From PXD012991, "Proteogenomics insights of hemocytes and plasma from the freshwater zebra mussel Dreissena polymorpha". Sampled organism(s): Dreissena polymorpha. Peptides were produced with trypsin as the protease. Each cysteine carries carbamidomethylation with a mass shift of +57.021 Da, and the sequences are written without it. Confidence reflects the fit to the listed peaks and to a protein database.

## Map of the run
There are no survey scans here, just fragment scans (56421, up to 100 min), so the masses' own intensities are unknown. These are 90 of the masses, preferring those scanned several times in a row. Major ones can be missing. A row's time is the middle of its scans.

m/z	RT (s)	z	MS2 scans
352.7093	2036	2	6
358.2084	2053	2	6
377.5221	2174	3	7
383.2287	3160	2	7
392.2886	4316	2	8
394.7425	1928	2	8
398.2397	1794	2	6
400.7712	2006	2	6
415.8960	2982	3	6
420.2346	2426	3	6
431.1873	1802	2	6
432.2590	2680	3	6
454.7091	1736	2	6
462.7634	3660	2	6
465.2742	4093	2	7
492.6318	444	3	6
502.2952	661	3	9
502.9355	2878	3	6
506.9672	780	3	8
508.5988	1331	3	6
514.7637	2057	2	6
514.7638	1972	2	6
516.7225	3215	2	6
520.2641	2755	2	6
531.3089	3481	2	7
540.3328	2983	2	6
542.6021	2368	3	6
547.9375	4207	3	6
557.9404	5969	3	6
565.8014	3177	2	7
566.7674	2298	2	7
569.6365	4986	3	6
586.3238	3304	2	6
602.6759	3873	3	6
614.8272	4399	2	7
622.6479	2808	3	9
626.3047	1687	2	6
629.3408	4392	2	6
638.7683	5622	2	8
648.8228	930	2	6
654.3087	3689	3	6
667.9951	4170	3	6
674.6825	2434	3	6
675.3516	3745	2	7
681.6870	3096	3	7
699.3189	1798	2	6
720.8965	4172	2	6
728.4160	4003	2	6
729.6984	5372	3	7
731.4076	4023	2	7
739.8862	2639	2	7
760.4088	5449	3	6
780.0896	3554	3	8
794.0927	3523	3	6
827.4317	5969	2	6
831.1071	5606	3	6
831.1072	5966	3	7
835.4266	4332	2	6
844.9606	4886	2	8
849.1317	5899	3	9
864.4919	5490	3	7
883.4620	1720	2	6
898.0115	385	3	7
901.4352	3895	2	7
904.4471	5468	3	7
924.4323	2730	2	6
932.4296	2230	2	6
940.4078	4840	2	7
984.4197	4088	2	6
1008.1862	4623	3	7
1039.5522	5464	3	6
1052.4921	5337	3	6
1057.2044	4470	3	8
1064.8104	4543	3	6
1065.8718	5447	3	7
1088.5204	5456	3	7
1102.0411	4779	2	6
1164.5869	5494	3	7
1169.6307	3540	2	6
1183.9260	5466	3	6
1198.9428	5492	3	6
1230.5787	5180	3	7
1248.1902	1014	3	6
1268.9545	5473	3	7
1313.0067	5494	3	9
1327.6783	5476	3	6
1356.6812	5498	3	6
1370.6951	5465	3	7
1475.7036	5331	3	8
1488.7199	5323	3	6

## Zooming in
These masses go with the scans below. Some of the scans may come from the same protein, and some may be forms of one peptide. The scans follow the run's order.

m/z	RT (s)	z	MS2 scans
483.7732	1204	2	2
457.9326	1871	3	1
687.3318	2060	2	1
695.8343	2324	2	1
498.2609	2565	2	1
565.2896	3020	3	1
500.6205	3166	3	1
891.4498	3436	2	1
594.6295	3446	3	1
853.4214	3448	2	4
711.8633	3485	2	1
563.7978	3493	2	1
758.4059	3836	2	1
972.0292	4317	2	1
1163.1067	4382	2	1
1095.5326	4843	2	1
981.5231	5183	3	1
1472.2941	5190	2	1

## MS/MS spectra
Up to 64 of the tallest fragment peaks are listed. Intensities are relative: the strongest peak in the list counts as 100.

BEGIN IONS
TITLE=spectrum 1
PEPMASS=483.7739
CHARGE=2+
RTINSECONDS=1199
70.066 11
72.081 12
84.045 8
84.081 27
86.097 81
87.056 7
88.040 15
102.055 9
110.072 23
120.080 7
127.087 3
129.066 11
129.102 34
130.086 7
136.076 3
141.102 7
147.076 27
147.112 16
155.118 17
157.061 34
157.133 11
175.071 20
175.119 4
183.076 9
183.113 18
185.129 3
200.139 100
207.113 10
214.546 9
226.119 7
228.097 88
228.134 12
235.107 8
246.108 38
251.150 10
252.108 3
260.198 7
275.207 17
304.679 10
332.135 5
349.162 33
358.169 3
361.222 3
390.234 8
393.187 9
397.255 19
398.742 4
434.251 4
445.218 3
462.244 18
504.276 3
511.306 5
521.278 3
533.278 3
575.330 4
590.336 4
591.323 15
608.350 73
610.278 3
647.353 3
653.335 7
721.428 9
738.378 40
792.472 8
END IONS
Peaks accounted for: 147.112 = y1 +K, 260.198 = y2 +I, 397.255 = y3 +H, 608.350 = y5 +PN, 304.679 = y5^2+, 721.428 = y6 +L, 361.222 = y6^2+, 792.472 = y7 +A, 175.071 = b2 +SS, 246.108 = b3 +A, 129.102 = y1-H2O, 130.086 = y1-NH3, 591.323 = y5-NH3, 157.061 = b2-H2O, 228.097 = b3-H2O, 147.076 = a2, 157.133 = int(AL-CO), 185.129 = int(AL), 251.150 = int(HI), 252.108 = int(NH), 349.162 = int(PNH), 462.244 = int(LPNH), 70.066 = imm(P), 84.081 = imm(K-NH3), 86.097 = imm(L/I), 87.056 = imm(N), 110.072 = imm(H)
Match: SSALPNHIK
Confidence: 99%

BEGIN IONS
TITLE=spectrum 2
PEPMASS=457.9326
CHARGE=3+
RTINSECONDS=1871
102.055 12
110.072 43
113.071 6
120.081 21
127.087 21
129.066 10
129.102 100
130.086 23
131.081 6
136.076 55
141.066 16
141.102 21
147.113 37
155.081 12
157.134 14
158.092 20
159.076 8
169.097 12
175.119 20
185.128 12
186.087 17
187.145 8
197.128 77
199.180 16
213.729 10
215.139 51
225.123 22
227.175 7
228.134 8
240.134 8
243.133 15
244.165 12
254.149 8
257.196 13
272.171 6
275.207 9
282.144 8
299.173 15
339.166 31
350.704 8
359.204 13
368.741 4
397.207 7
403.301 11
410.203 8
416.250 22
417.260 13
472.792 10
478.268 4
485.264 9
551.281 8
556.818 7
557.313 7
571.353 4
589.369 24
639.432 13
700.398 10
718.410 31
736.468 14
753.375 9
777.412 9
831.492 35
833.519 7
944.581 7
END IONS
Peaks accounted for: 147.113 = y1 +K, 275.207 = y2 +K, 403.301 = y3 +K, 589.369 = y5 +GE, 718.410 = y6 +E, 831.492 = y7 +L, 416.250 = y7^2+, 944.581 = y8 +L, 472.792 = y8^2+, 243.133 = b2 +EL, 129.102 = y1-H2O, 130.086 = y1-NH3, 257.196 = y2-H2O, 571.353 = y5-H2O, 700.398 = y6-H2O, 350.704 = y6-H2O^2+, 556.818 = y10-NH3^2+, 225.123 = b2-H2O, 339.166 = b3-H2O, 410.203 = b4-H2O, 102.055 = a1, 215.139 = a2, 299.173 = int(LNA)
Match: ELNALLEGEKKK
Confidence: 99%

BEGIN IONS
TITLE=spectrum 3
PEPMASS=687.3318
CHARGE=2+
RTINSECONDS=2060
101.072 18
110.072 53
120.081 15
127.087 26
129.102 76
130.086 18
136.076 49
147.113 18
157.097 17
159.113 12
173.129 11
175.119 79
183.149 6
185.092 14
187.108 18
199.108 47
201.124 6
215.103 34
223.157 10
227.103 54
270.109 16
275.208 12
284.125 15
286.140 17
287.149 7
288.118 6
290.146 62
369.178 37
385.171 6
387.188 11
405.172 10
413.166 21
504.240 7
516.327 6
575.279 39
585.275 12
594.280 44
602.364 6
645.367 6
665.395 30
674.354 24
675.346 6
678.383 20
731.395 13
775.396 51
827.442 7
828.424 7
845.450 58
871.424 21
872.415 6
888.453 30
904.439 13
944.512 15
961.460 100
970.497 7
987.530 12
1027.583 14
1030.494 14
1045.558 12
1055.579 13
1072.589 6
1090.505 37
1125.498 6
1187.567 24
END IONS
Peaks accounted for: 175.119 = y1 +R, 290.146 = y2 +D, 405.172 = y3 +D, 504.240 = y4 +V, 575.279 = y5 +A, 674.354 = y6 +V, 775.396 = y7 +T, 904.439 = y8 +E, 961.460 = y9 +G, 1090.505 = y10 +E, 1187.567 = y11 +P, 594.280 = y11^2+, 187.108 = b2 +VS, 585.275 = y11-H2O^2+, 159.113 = a2, 270.109 = int(GET-H2O), 284.125 = int(PEG), 286.140 = int(AVD), 288.118 = int(GET), 387.188 = int(GETV), 413.166 = int(PEGE)
Match: VSPEGETVAVDDR
Confidence: 75%

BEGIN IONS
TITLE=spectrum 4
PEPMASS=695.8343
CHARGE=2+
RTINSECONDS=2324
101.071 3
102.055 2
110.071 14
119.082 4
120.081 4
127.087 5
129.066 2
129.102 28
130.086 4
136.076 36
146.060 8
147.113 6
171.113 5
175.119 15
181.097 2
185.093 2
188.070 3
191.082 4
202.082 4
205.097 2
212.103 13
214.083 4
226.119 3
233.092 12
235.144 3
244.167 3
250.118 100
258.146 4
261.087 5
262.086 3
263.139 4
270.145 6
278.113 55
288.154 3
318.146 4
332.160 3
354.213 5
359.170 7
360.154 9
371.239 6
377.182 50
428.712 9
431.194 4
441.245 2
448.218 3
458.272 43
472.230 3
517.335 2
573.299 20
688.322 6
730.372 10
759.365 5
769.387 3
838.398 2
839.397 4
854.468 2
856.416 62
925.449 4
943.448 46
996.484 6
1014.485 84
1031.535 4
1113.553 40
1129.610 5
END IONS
Peaks accounted for: 175.119 = y1 +R, 371.239 = y3 +PV, 458.272 = y4 +S, 573.299 = y5 +D, 688.322 = y6 +D, 759.365 = y7 +A, 856.416 = y8 +P, 428.712 = y8^2+, 943.448 = y9 +S, 472.230 = y9^2+, 1014.485 = y10 +A, 1113.553 = y11 +V, 278.113 = b2 +NY, 377.182 = b3 +V, 448.218 = b4 +A, 354.213 = y3-NH3, 441.245 = y4-NH3, 838.398 = y8-H2O, 839.397 = y8-NH3, 261.087 = b2-NH3, 359.170 = b3-H2O, 360.154 = b3-NH3, 431.194 = b4-NH3, 250.118 = a2, 171.113 = int(VA), 185.093 = int(SP), 235.144 = int(YV-CO), 258.146 = int(VAS), 263.139 = int(YV), 136.076 = imm(Y)
Match: NYVASPADDSPVR
Confidence: 99%

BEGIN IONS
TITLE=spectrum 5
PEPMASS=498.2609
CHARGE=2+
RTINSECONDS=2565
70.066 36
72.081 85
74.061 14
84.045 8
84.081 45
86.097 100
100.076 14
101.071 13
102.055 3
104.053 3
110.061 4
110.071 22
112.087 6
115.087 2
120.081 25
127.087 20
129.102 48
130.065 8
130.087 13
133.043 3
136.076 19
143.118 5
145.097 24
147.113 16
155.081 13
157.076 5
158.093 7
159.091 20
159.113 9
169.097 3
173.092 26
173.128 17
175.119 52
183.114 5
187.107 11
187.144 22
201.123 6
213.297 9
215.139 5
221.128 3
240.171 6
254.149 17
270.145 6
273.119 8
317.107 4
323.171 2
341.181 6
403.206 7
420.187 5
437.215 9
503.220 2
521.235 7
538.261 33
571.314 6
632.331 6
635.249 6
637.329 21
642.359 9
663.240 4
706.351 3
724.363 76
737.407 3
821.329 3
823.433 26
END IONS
Peaks accounted for: 175.119 = y1 +R, 437.215 = y3 +FD, 538.261 = y4 +T, 637.329 = y5 +V, 724.363 = y6 +S, 823.433 = y7 +V, 173.092 = b2 +AT, 158.093 = y1-NH3, 273.119 = y2-NH3, 420.187 = y3-NH3, 521.235 = y4-NH3, 706.351 = y6-H2O, 155.081 = b2-H2O, 254.149 = b3-H2O, 341.181 = b4-H2O, 145.097 = a2, 159.113 = int(VS-CO), 169.097 = int(VS-H2O), 173.128 = int(TV-CO), 183.114 = int(TV-H2O), 187.107 = int(VS), 201.123 = int(TV), 72.081 = imm(V), 74.061 = imm(T), 112.087 = imm(R-NH3), 120.081 = imm(F)
Match: ATVSVTFDR
Confidence: 99%

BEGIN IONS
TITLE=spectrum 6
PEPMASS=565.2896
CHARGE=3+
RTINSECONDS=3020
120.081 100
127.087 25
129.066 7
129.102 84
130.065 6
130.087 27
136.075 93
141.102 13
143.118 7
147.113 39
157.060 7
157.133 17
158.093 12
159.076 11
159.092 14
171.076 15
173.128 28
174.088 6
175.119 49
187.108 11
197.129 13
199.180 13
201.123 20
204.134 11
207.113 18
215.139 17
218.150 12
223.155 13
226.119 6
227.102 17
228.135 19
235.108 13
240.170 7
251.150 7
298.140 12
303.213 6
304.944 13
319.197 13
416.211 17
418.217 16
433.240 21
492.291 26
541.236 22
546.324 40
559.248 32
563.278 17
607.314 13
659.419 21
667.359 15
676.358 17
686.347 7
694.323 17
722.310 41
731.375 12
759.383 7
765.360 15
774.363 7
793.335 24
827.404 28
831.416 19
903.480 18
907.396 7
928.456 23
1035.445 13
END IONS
Peaks accounted for: 147.113 = y1 +K, 218.150 = y2 +A, 319.197 = y3 +T, 433.240 = y4 +N, 546.324 = y5 +L, 559.248 = b5, 722.310 = b6 +Y, 907.396 = b8 +AN, 1035.445 = b9 +Q, 129.102 = y1-H2O, 130.087 = y1-NH3, 201.123 = y2-NH3, 416.211 = y4-NH3, 541.236 = b5-H2O, 136.075 = imm(Y)
Match: DRDATYANQLLNTAK
Confidence: 99%

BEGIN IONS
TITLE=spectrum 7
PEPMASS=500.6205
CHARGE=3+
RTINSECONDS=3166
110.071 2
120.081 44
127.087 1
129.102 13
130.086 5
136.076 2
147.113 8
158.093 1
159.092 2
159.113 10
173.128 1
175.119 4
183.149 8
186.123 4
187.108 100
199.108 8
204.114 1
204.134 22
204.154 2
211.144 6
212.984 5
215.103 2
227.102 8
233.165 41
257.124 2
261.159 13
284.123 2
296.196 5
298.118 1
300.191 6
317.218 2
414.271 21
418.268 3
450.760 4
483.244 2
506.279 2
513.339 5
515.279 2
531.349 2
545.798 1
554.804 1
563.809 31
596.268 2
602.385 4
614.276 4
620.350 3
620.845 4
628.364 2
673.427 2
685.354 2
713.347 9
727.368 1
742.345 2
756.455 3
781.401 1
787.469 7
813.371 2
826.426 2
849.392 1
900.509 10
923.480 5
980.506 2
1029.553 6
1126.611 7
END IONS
Peaks accounted for: 147.113 = y1 +K, 204.134 = y2 +G, 317.218 = y3 +I, 159.113 = y3^2+, 414.271 = y4 +P, 513.339 = y5 +V, 628.364 = y6 +D, 756.455 = y7 +K, 900.509 = y9 +GS, 450.760 = y9^2+, 1029.553 = y10 +E, 515.279 = y10^2+, 1126.611 = y11 +P, 563.809 = y11^2+, 620.350 = y12^2+ +L, 261.159 = b2 +IF, 129.102 = y1-H2O, 130.086 = y1-NH3, 186.123 = y2-H2O, 187.108 = y2-NH3, 300.191 = y3-NH3, 506.279 = y10-H2O^2+, 554.804 = y11-H2O^2+, 233.165 = a2, 183.149 = int(LP-CO), 199.108 = int(PE-CO), 211.144 = int(LP), 227.102 = int(PE), 284.123 = int(PEG), 614.276 = int(PEGSKD), 120.081 = imm(F)
Match: IFLPEGSKDVPIGK
Confidence: 99%
Further peaks fit a co-eluting peptide: DVNAAIASIK/2 at m/z 501.28, with 215.103 = b2, 418.268 = y4, 531.349 = y5, 602.385 = y6, 673.427 = y7, 787.469 = y8

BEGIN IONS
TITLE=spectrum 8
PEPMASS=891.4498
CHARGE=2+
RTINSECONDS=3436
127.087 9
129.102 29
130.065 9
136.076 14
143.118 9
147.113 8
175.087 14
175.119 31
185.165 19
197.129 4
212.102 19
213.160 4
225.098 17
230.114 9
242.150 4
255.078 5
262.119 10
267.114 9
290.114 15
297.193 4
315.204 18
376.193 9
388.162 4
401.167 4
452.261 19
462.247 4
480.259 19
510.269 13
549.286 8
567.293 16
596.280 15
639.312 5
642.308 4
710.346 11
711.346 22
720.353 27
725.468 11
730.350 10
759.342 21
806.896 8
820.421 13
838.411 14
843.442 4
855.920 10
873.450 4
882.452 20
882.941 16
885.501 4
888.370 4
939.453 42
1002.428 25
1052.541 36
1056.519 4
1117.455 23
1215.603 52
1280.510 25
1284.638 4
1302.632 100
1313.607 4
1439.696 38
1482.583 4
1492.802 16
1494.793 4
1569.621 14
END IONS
Peaks accounted for: 175.119 = y1 +R, 510.269 = y4 +SFT, 639.312 = y5 +E, 710.346 = y6 +A, 838.411 = y7 +Q, 939.453 = y8 +T, 1052.541 = y9 +L, 1215.603 = y10 +Y, 1302.632 = y11 +S, 1439.696 = y12 +H, 720.353 = y12^2+, 855.920 = y15^2+ +TGI, 230.114 = b3 +ATG, 480.259 = b5 +IH, 567.293 = b6 +S, 730.350 = b7 +Y, 843.442 = b8 +L, 1284.638 = y11-H2O, 711.346 = y12-H2O^2+, 212.102 = b3-H2O, 462.247 = b5-H2O, 549.286 = b6-H2O, 452.261 = a5, 882.452 = p-H2O^2+, 882.941 = p-NH3^2+, 225.098 = int(HS), 388.162 = int(HSY), 136.076 = imm(Y)
Match: ATGIHSYLTQAESFTR
Confidence: 90%

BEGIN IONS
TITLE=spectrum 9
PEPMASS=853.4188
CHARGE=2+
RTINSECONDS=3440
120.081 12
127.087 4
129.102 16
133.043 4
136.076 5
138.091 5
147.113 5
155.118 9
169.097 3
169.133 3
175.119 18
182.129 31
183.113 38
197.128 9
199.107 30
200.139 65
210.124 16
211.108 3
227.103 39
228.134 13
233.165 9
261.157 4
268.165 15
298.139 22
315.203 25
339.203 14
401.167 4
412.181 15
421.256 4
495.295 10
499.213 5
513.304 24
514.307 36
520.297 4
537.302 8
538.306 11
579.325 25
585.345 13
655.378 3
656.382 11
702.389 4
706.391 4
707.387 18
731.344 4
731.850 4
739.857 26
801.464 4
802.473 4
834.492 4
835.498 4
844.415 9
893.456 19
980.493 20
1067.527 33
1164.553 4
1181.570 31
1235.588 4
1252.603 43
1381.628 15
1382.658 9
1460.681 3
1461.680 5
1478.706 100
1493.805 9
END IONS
Peaks accounted for: 175.119 = y1 +R, 421.256 = y3 +FV, 579.325 = y5 +GT, 707.387 = y6 +Q, 893.456 = y7 +W, 980.493 = y8 +S, 1067.527 = y9 +S, 1181.570 = y10 +N, 1252.603 = y11 +A, 1381.628 = y12 +E, 1478.706 = y13 +P, 739.857 = y13^2+, 228.134 = b2 +QV, 1164.553 = y10-NH3, 1235.588 = y11-NH3, 1460.681 = y13-H2O, 1461.680 = y13-NH3, 731.344 = y13-NH3^2+, 210.124 = b2-H2O, 211.108 = b2-NH3, 200.139 = a2, 844.415 = p-H2O^2+, 169.133 = int(VP-CO), 197.128 = int(VP), 199.107 = int(PE-CO), 227.103 = int(PE), 298.139 = int(PEA), 412.181 = int(PEAN), 499.213 = int(PEANS), 120.081 = imm(F), 731.850 = y13-NH3^2+ isotope
Match: QVPEANSSWQGTFVR
Confidence: 98%

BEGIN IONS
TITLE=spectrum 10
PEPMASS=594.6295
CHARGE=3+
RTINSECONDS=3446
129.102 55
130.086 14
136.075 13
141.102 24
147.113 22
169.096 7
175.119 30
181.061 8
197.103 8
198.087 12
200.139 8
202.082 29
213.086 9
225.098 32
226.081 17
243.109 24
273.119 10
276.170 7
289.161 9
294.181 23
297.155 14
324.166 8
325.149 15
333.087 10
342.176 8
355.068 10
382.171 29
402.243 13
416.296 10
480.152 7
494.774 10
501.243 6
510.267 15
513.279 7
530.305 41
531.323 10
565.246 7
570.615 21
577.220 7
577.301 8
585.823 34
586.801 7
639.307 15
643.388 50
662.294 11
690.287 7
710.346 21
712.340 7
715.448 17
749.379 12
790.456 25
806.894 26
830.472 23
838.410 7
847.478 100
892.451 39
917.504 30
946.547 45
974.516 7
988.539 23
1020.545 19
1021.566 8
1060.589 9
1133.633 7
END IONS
The same neutral mass as scan 8, at another charge and at about the same time. Shared peaks include scan 8's y1, y4, y5, y6 and y7.
Peaks accounted for: 175.119 = y1 +R, 276.170 = y2 +T, 510.267 = y4 +SF, 639.307 = y5 +E, 710.346 = y6 +A, 838.410 = y7 +Q, 712.340 = b7-H2O, 136.075 = imm(Y)
Match: ATGIHSYLTQAESFTR
Confidence: 90%

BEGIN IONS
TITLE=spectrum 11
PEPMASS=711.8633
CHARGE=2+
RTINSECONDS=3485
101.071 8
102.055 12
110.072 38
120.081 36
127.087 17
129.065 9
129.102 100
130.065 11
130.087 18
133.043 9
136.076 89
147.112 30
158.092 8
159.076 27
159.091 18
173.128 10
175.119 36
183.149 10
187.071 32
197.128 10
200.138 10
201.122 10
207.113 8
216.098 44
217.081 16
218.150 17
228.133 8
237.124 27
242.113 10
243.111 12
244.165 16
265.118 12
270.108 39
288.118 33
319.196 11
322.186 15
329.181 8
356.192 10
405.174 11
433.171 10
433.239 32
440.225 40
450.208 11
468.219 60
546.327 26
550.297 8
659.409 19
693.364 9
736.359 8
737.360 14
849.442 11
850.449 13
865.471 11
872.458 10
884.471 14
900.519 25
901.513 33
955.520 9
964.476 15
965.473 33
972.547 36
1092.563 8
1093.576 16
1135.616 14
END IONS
Relative to scan 6, the neutral mass is about 271.13 Da lighter. Shared peaks include that scan's y1, y2, y3, y4 and y5. Moved by the same mass: that scan's b5 to 288.118 (b3 here).
Peaks accounted for: 147.112 = y1 +K, 218.150 = y2 +A, 319.196 = y3 +T, 433.239 = y4 +N, 546.327 = y5 +L, 659.409 = y6 +L, 901.513 = y8 +NQ, 972.547 = y9 +A, 1135.616 = y10 +Y, 187.071 = b2 +DA, 288.118 = b3 +T, 129.102 = y1-H2O, 130.087 = y1-NH3, 200.138 = y2-H2O, 201.122 = y2-NH3, 884.471 = y8-NH3, 955.520 = y9-NH3, 270.108 = b3-H2O, 433.171 = b4-H2O, 159.076 = a2, 356.192 = int(NQL), 101.071 = imm(Q), 136.076 = imm(Y)
Match: DATYANQLLNTAK
Confidence: 99%
Further peaks fit a co-eluting peptide: TNLKDIADVEFR/2 at m/z 710.87, with 175.119 = y1, 216.098 = b2, 322.186 = y2, 329.181 = b3, 550.297 = y4, 736.359 = y6, 849.442 = y7, 964.476 = y8, 1092.563 = y9

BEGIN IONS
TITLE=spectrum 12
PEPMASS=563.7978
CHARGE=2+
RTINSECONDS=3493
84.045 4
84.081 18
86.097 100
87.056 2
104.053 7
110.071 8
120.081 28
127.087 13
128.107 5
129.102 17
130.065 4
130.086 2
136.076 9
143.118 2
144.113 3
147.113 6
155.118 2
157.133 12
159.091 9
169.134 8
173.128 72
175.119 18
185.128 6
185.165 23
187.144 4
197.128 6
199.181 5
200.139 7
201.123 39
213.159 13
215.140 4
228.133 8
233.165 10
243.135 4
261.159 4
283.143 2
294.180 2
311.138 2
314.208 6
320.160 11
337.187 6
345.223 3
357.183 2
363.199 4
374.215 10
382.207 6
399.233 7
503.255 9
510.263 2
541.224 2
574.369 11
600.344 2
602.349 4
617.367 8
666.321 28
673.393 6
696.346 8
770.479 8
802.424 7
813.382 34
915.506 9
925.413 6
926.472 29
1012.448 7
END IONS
Peaks accounted for: 175.119 = y1 +R, 374.215 = y3 +AQ, 503.255 = y4 +E, 666.321 = y5 +Y, 813.382 = y6 +F, 926.472 = y7 +L, 201.123 = b2 +SI, 314.208 = b3 +L, 173.128 = a2, 233.165 = int(LF-CO), 261.159 = int(LF), 283.143 = int(FY-CO), 311.138 = int(FY), 84.045 = imm(E-H2O), 86.097 = imm(L/I), 120.081 = imm(F), 136.076 = imm(Y)
Match: SILFYEAQR
Confidence: 99%
Further peaks fit a co-eluting peptide: LSGGDWFTSR/2 at m/z 563.27, with 363.199 = y3, 510.263 = y4, 696.346 = y5, 925.413 = y8, 1012.448 = y9

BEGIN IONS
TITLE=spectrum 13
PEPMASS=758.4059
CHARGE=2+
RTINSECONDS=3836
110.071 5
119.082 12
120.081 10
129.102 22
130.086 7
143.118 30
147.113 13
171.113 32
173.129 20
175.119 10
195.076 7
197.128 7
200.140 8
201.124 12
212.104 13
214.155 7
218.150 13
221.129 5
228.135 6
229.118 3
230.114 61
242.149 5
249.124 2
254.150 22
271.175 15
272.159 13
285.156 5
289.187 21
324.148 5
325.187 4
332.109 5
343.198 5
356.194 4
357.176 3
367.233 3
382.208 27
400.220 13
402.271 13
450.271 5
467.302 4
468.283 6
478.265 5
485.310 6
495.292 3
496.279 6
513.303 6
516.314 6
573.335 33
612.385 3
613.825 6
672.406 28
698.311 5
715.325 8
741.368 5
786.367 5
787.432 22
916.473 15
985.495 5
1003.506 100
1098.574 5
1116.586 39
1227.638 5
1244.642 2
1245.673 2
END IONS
Peaks accounted for: 147.113 = y1 +K, 218.150 = y2 +A, 289.187 = y3 +A, 402.271 = y4 +L, 516.314 = y5 +N, 573.335 = y6 +G, 672.406 = y7 +V, 787.432 = y8 +D, 916.473 = y9 +E, 1003.506 = y10 +S, 1116.586 = y11 +I, 1244.642 = y12 +Q, 171.113 = b2 +GL, 272.159 = b3 +T, 400.220 = b4 +Q, 513.303 = b5 +I, 129.102 = y1-H2O, 130.086 = y1-NH3, 200.140 = y2-H2O, 201.124 = y2-NH3, 271.175 = y3-H2O, 985.495 = y10-H2O, 1098.574 = y11-H2O, 613.825 = y12-H2O^2+, 254.150 = b3-H2O, 382.208 = b4-H2O, 495.292 = b5-H2O, 496.279 = b5-NH3, 143.118 = a2, 485.310 = a5, 212.104 = int(TQ-H2O), 214.155 = int(QI-CO), 228.135 = int(NL), 230.114 = int(TQ), 242.149 = int(QI), 285.156 = int(GNL), 325.187 = int(LTQ-H2O), 332.109 = int(SED), 343.198 = int(LTQ), 356.194 = int(GNLA)
Match: GLTQISEDVGNLAAK
Confidence: 99%

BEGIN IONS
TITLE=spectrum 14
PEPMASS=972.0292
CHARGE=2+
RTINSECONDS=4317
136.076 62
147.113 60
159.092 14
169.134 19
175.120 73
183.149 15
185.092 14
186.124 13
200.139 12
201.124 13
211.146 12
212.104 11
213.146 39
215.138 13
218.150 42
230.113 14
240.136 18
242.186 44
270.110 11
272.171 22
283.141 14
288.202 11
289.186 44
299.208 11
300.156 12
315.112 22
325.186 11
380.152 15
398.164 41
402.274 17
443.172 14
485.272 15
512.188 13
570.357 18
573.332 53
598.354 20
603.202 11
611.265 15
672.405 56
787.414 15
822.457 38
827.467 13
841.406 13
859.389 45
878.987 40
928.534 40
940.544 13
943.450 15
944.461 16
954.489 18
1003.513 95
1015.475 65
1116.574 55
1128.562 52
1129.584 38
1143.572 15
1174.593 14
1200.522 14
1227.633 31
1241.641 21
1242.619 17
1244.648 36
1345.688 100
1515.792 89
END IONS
Compared with scan 13, the neutral mass is about 427.25 Da heavier. Recurring here: that scan's y2, y3, y4, y6, y7, y10, y11 and y12. Moved by the same mass: that scan's b2 to 598.354 (b6 here), b4 to 827.467 (b8 here), b5 to 940.544 (b9 here).
Peaks accounted for: 147.113 = y1 +K, 218.150 = y2 +A, 289.186 = y3 +A, 402.274 = y4 +L, 573.332 = y6 +GN, 672.405 = y7 +V, 1003.513 = y10 +SED, 1116.574 = y11 +I, 1244.648 = y12 +Q, 1345.688 = y13 +T, 1515.792 = y15 +GL, 822.457 = y16^2+ +K, 878.987 = y17^2+ +L, 300.156 = b3 +ADL, 485.272 = b5 +KG, 598.354 = b6 +L, 827.467 = b8 +TQ, 940.544 = b9 +I, 200.139 = y2-H2O, 201.124 = y2-NH3, 1227.633 = y12-NH3, 570.357 = a6, 186.124 = int(KG), 212.104 = int(TQ-H2O), 215.138 = int(LT), 230.113 = int(TQ), 242.186 = int(LK), 299.208 = int(LKG)
Match: ADLKGLTQISEDVGNLAAK
Confidence: 99%

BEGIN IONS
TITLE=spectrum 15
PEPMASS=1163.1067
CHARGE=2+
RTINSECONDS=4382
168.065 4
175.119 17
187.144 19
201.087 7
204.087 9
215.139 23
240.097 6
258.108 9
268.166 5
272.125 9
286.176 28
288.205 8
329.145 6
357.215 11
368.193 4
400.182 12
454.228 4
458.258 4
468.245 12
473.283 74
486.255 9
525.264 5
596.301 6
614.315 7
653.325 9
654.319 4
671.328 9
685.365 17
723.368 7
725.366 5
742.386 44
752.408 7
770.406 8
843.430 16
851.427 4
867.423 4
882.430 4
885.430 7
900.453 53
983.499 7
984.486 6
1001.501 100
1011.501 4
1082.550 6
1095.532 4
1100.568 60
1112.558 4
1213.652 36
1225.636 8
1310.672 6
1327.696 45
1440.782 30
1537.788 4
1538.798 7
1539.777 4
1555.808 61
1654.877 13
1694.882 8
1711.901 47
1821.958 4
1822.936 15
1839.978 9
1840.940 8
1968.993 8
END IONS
Peaks accounted for: 175.119 = y1 +R, 288.205 = y2 +I, 473.283 = y4 +GQ, 685.365 = y6 +PD, 742.386 = y7 +G, 843.430 = y8 +T, 900.453 = y9 +G, 1001.501 = y10 +T, 1100.568 = y11 +V, 1213.652 = y12 +L, 1327.696 = y13 +N, 1440.782 = y14 +L, 1555.808 = y15 +D, 1654.877 = y16 +V, 1711.901 = y17 +G, 1968.993 = y19 +EQ, 215.139 = b2 +TL, 286.176 = b3 +A, 357.215 = b4 +A, 486.255 = b5 +E, 614.315 = b6 +Q, 770.406 = b8 +GV, 885.430 = b9 +D, 1112.558 = b11 +LN, 1225.636 = b12 +L, 983.499 = y10-H2O, 1082.550 = y11-H2O, 1310.672 = y13-NH3, 1537.788 = y15-H2O, 1694.882 = y17-NH3, 1821.958 = y18-H2O, 1822.936 = y18-NH3, 268.166 = b3-H2O, 468.245 = b5-H2O, 596.301 = b6-H2O, 653.325 = b7-H2O, 867.423 = b9-H2O, 1095.532 = b11-NH3, 187.144 = a2, 458.258 = a5, 201.087 = int(AE), 240.097 = int(EQ-H2O), 258.108 = int(EQ), 272.125 = int(AAE), 329.145 = int(AEQ), 400.182 = int(AAEQ), 1538.798 = y15-H2O isotope
Match: TLAAEQGVDLNLVTGTGPDGQIR
Confidence: 99%

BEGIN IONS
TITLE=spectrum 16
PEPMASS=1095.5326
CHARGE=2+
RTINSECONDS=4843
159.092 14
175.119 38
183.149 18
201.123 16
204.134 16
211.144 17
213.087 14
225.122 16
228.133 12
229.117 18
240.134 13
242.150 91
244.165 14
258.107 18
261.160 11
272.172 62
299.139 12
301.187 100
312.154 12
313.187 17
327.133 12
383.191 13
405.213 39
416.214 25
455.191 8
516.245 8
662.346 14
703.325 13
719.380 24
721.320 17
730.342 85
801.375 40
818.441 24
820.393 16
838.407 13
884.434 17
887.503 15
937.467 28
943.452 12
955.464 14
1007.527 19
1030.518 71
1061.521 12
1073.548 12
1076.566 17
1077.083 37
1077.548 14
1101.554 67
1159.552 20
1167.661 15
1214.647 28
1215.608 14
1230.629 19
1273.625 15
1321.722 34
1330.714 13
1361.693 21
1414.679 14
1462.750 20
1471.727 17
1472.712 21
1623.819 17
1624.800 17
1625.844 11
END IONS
Peaks accounted for: 204.134 = y2 +GK, 301.187 = y3 +P, 416.214 = y4 +D, 662.346 = y6 +FV, 719.380 = y7 +G, 818.441 = y8 +V, 1030.518 = y10 +PD, 1101.554 = y11 +A, 1214.647 = y12 +I, 1361.693 = y13 +F, 1462.750 = y14 +T, 242.150 = b2 +IQ, 405.213 = b3 +Y, 884.434 = y16-H2O^2+, 225.122 = b2-NH3, 312.154 = int(PDV), 383.191 = int(APDV), 455.191 = int(QYY), 516.245 = int(PDVGF)
Match: IQYYCTFIAPDVGFVDPGK
Confidence: 99%

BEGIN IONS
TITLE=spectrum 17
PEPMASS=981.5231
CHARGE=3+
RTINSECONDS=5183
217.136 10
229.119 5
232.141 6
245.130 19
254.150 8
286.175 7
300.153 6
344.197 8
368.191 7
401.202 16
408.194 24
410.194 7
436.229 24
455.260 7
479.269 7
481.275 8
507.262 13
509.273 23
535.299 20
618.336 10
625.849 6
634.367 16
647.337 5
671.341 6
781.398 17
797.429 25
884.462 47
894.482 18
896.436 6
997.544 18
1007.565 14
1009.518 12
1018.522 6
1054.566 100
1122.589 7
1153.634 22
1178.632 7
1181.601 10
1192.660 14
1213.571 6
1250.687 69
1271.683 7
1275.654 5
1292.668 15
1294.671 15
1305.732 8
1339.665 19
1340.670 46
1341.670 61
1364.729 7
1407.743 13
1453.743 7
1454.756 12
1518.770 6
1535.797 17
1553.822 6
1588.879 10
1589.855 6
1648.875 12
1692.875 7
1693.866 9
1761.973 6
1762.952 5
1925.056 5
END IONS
Peaks accounted for: 232.141 = y2 +GR, 436.229 = y4 +GF, 535.299 = y5 +V, 634.367 = y6 +V, 797.429 = y7 +Y, 884.462 = y8 +S, 997.544 = y9 +L, 1054.566 = y10 +G, 1153.634 = y11 +V, 1250.687 = y12 +P, 625.849 = y12^2+, 1364.729 = y13 +N, 1535.797 = y15 +GN, 1648.875 = y16 +L, 1761.973 = y17 +I, 1271.683 = y24^2+, 286.175 = b3 +TAL, 401.202 = b4 +D, 1018.522 = b10, 1181.601 = b11 +Y, 1294.671 = b12 +I, 1692.875 = b16, 1518.770 = y15-NH3, 1178.632 = y22-H2O^2+, 781.398 = b15-NH3^2+, 229.119 = int(LD), 254.150 = int(PVG), 300.153 = int(ALD), 368.191 = int(PAAQ), 481.275 = int(PAAQL), 618.336 = int(PAAQLH), 1693.866 = b16 isotope
Match: TALDPAAQLHYILGNNPVGLSYVVGFGR
Confidence: 99%

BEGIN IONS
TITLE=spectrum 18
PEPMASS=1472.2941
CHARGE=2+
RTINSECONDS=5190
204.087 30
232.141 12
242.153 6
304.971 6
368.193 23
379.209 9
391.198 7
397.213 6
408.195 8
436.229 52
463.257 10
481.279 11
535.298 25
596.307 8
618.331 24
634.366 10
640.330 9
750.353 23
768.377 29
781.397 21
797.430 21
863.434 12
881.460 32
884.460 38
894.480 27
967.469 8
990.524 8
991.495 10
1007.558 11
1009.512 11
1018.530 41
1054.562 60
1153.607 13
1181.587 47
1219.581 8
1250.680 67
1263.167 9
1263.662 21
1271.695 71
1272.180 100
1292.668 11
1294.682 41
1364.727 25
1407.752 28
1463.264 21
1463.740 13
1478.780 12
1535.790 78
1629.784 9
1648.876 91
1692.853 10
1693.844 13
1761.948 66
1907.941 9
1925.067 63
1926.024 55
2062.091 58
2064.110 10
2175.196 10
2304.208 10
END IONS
Peaks accounted for: 232.141 = y2 +GR, 379.209 = y3 +F, 436.229 = y4 +G, 535.298 = y5 +V, 634.366 = y6 +V, 797.430 = y7 +Y, 884.460 = y8 +S, 1054.562 = y10 +GL, 1250.680 = y12 +PV, 1364.727 = y13 +N, 1478.780 = y14 +N, 1535.790 = y15 +G, 1648.876 = y16 +L, 1761.948 = y17 +I, 2062.091 = y19 +HY, 2175.196 = y20 +L, 1271.695 = y24^2+, 640.330 = b7, 768.377 = b8 +Q, 881.460 = b9 +L, 1018.530 = b10 +H, 1181.587 = b11 +Y, 1294.682 = b12 +I, 1407.752 = b13 +L, 1692.853 = b16 +GNN, 1263.167 = y24-NH3^2+, 781.397 = b15-NH3^2+, 1463.264 = p-NH3^2+, 368.193 = int(PAAQ), 463.257 = int(LSYV), 481.279 = int(PAAQL), 618.331 = int(PAAQLH), 1263.662 = y24-NH3^2+ isotope, 1693.844 = b16 isotope
Match: TALDPAAQLHYILGNNPVGLSYVVGFGR via the M+1 peak
Confidence: 90%

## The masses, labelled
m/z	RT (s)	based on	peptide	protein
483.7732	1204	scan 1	SSALPNHIK	Acetyltransferase component of pyruvate dehydrogenase complex (A0A9D4SB08)
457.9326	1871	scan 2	ELNALLEGEKKK	Acetyltransferase component of pyruvate dehydrogenase complex (A0A9D4SB08)
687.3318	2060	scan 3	VSPEGETVAVDDR (uncertain)	-
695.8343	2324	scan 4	NYVASPADDSPVR	Acetyltransferase component of pyruvate dehydrogenase complex (A0A9D4SB08)
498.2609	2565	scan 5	ATVSVTFDR	Endoglucanase (A0A9D3YWV0)
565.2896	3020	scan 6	DRDATYANQLLNTAK	Endoglucanase (A0A9D3YWV0)
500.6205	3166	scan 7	IFLPEGSKDVPIGK	Acetyltransferase component of pyruvate dehydrogenase complex (A0A9D4SB08)
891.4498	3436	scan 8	ATGIHSYLTQAESFTR	Endoglucanase (A0A9D3YWV0)
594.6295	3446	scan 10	ATGIHSYLTQAESFTR	Endoglucanase (A0A9D3YWV0)
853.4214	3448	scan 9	QVPEANSSWQGTFVR	Acetyltransferase component of pyruvate dehydrogenase complex (A0A9D4SB08)
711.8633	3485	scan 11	DATYANQLLNTAK	Endoglucanase (A0A9D3YWV0)
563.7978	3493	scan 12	SILFYEAQR	Endoglucanase (A0A9D3YWV0)
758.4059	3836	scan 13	GLTQISEDVGNLAAK	Acetyltransferase component of pyruvate dehydrogenase complex (A0A9D4SB08)
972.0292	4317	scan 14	ADLKGLTQISEDVGNLAAK	Acetyltransferase component of pyruvate dehydrogenase complex (A0A9D4SB08)
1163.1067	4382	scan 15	TLAAEQGVDLNLVTGTGPDGQIR	Acetyltransferase component of pyruvate dehydrogenase complex (A0A9D4SB08)
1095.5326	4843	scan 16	IQYYCTFIAPDVGFVDPGK	Endoglucanase (A0A9D3YWV0)
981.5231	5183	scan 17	TALDPAAQLHYILGNNPVGLSYVVGFGR	Endoglucanase (A0A9D3YWV0)
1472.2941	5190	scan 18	TALDPAAQLHYILGNNPVGLSYVVGFGR via the M+1 peak	Endoglucanase (A0A9D3YWV0)

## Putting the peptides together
- Scans 1, 2, 4, 7, 9, 13, 14 and 15: 8 peptides of Acetyltransferase component of pyruvate dehydrogenase complex (DPMN_022734, A0A9D4SB08). These scans cover residues 64-72, 127-140, 157-169, 229-251, 328-339, 356-370 and 395-413 of its 548 residues.
- Scans 5, 6, 8, 10, 11, 12, 16, 17 and 18: 7 peptides of Endoglucanase (DPMN_065642, A0A9D3YWV0). These scans cover residues 45-72, 231-239, 390-404, 447-462 and 556-583 of its 668 residues.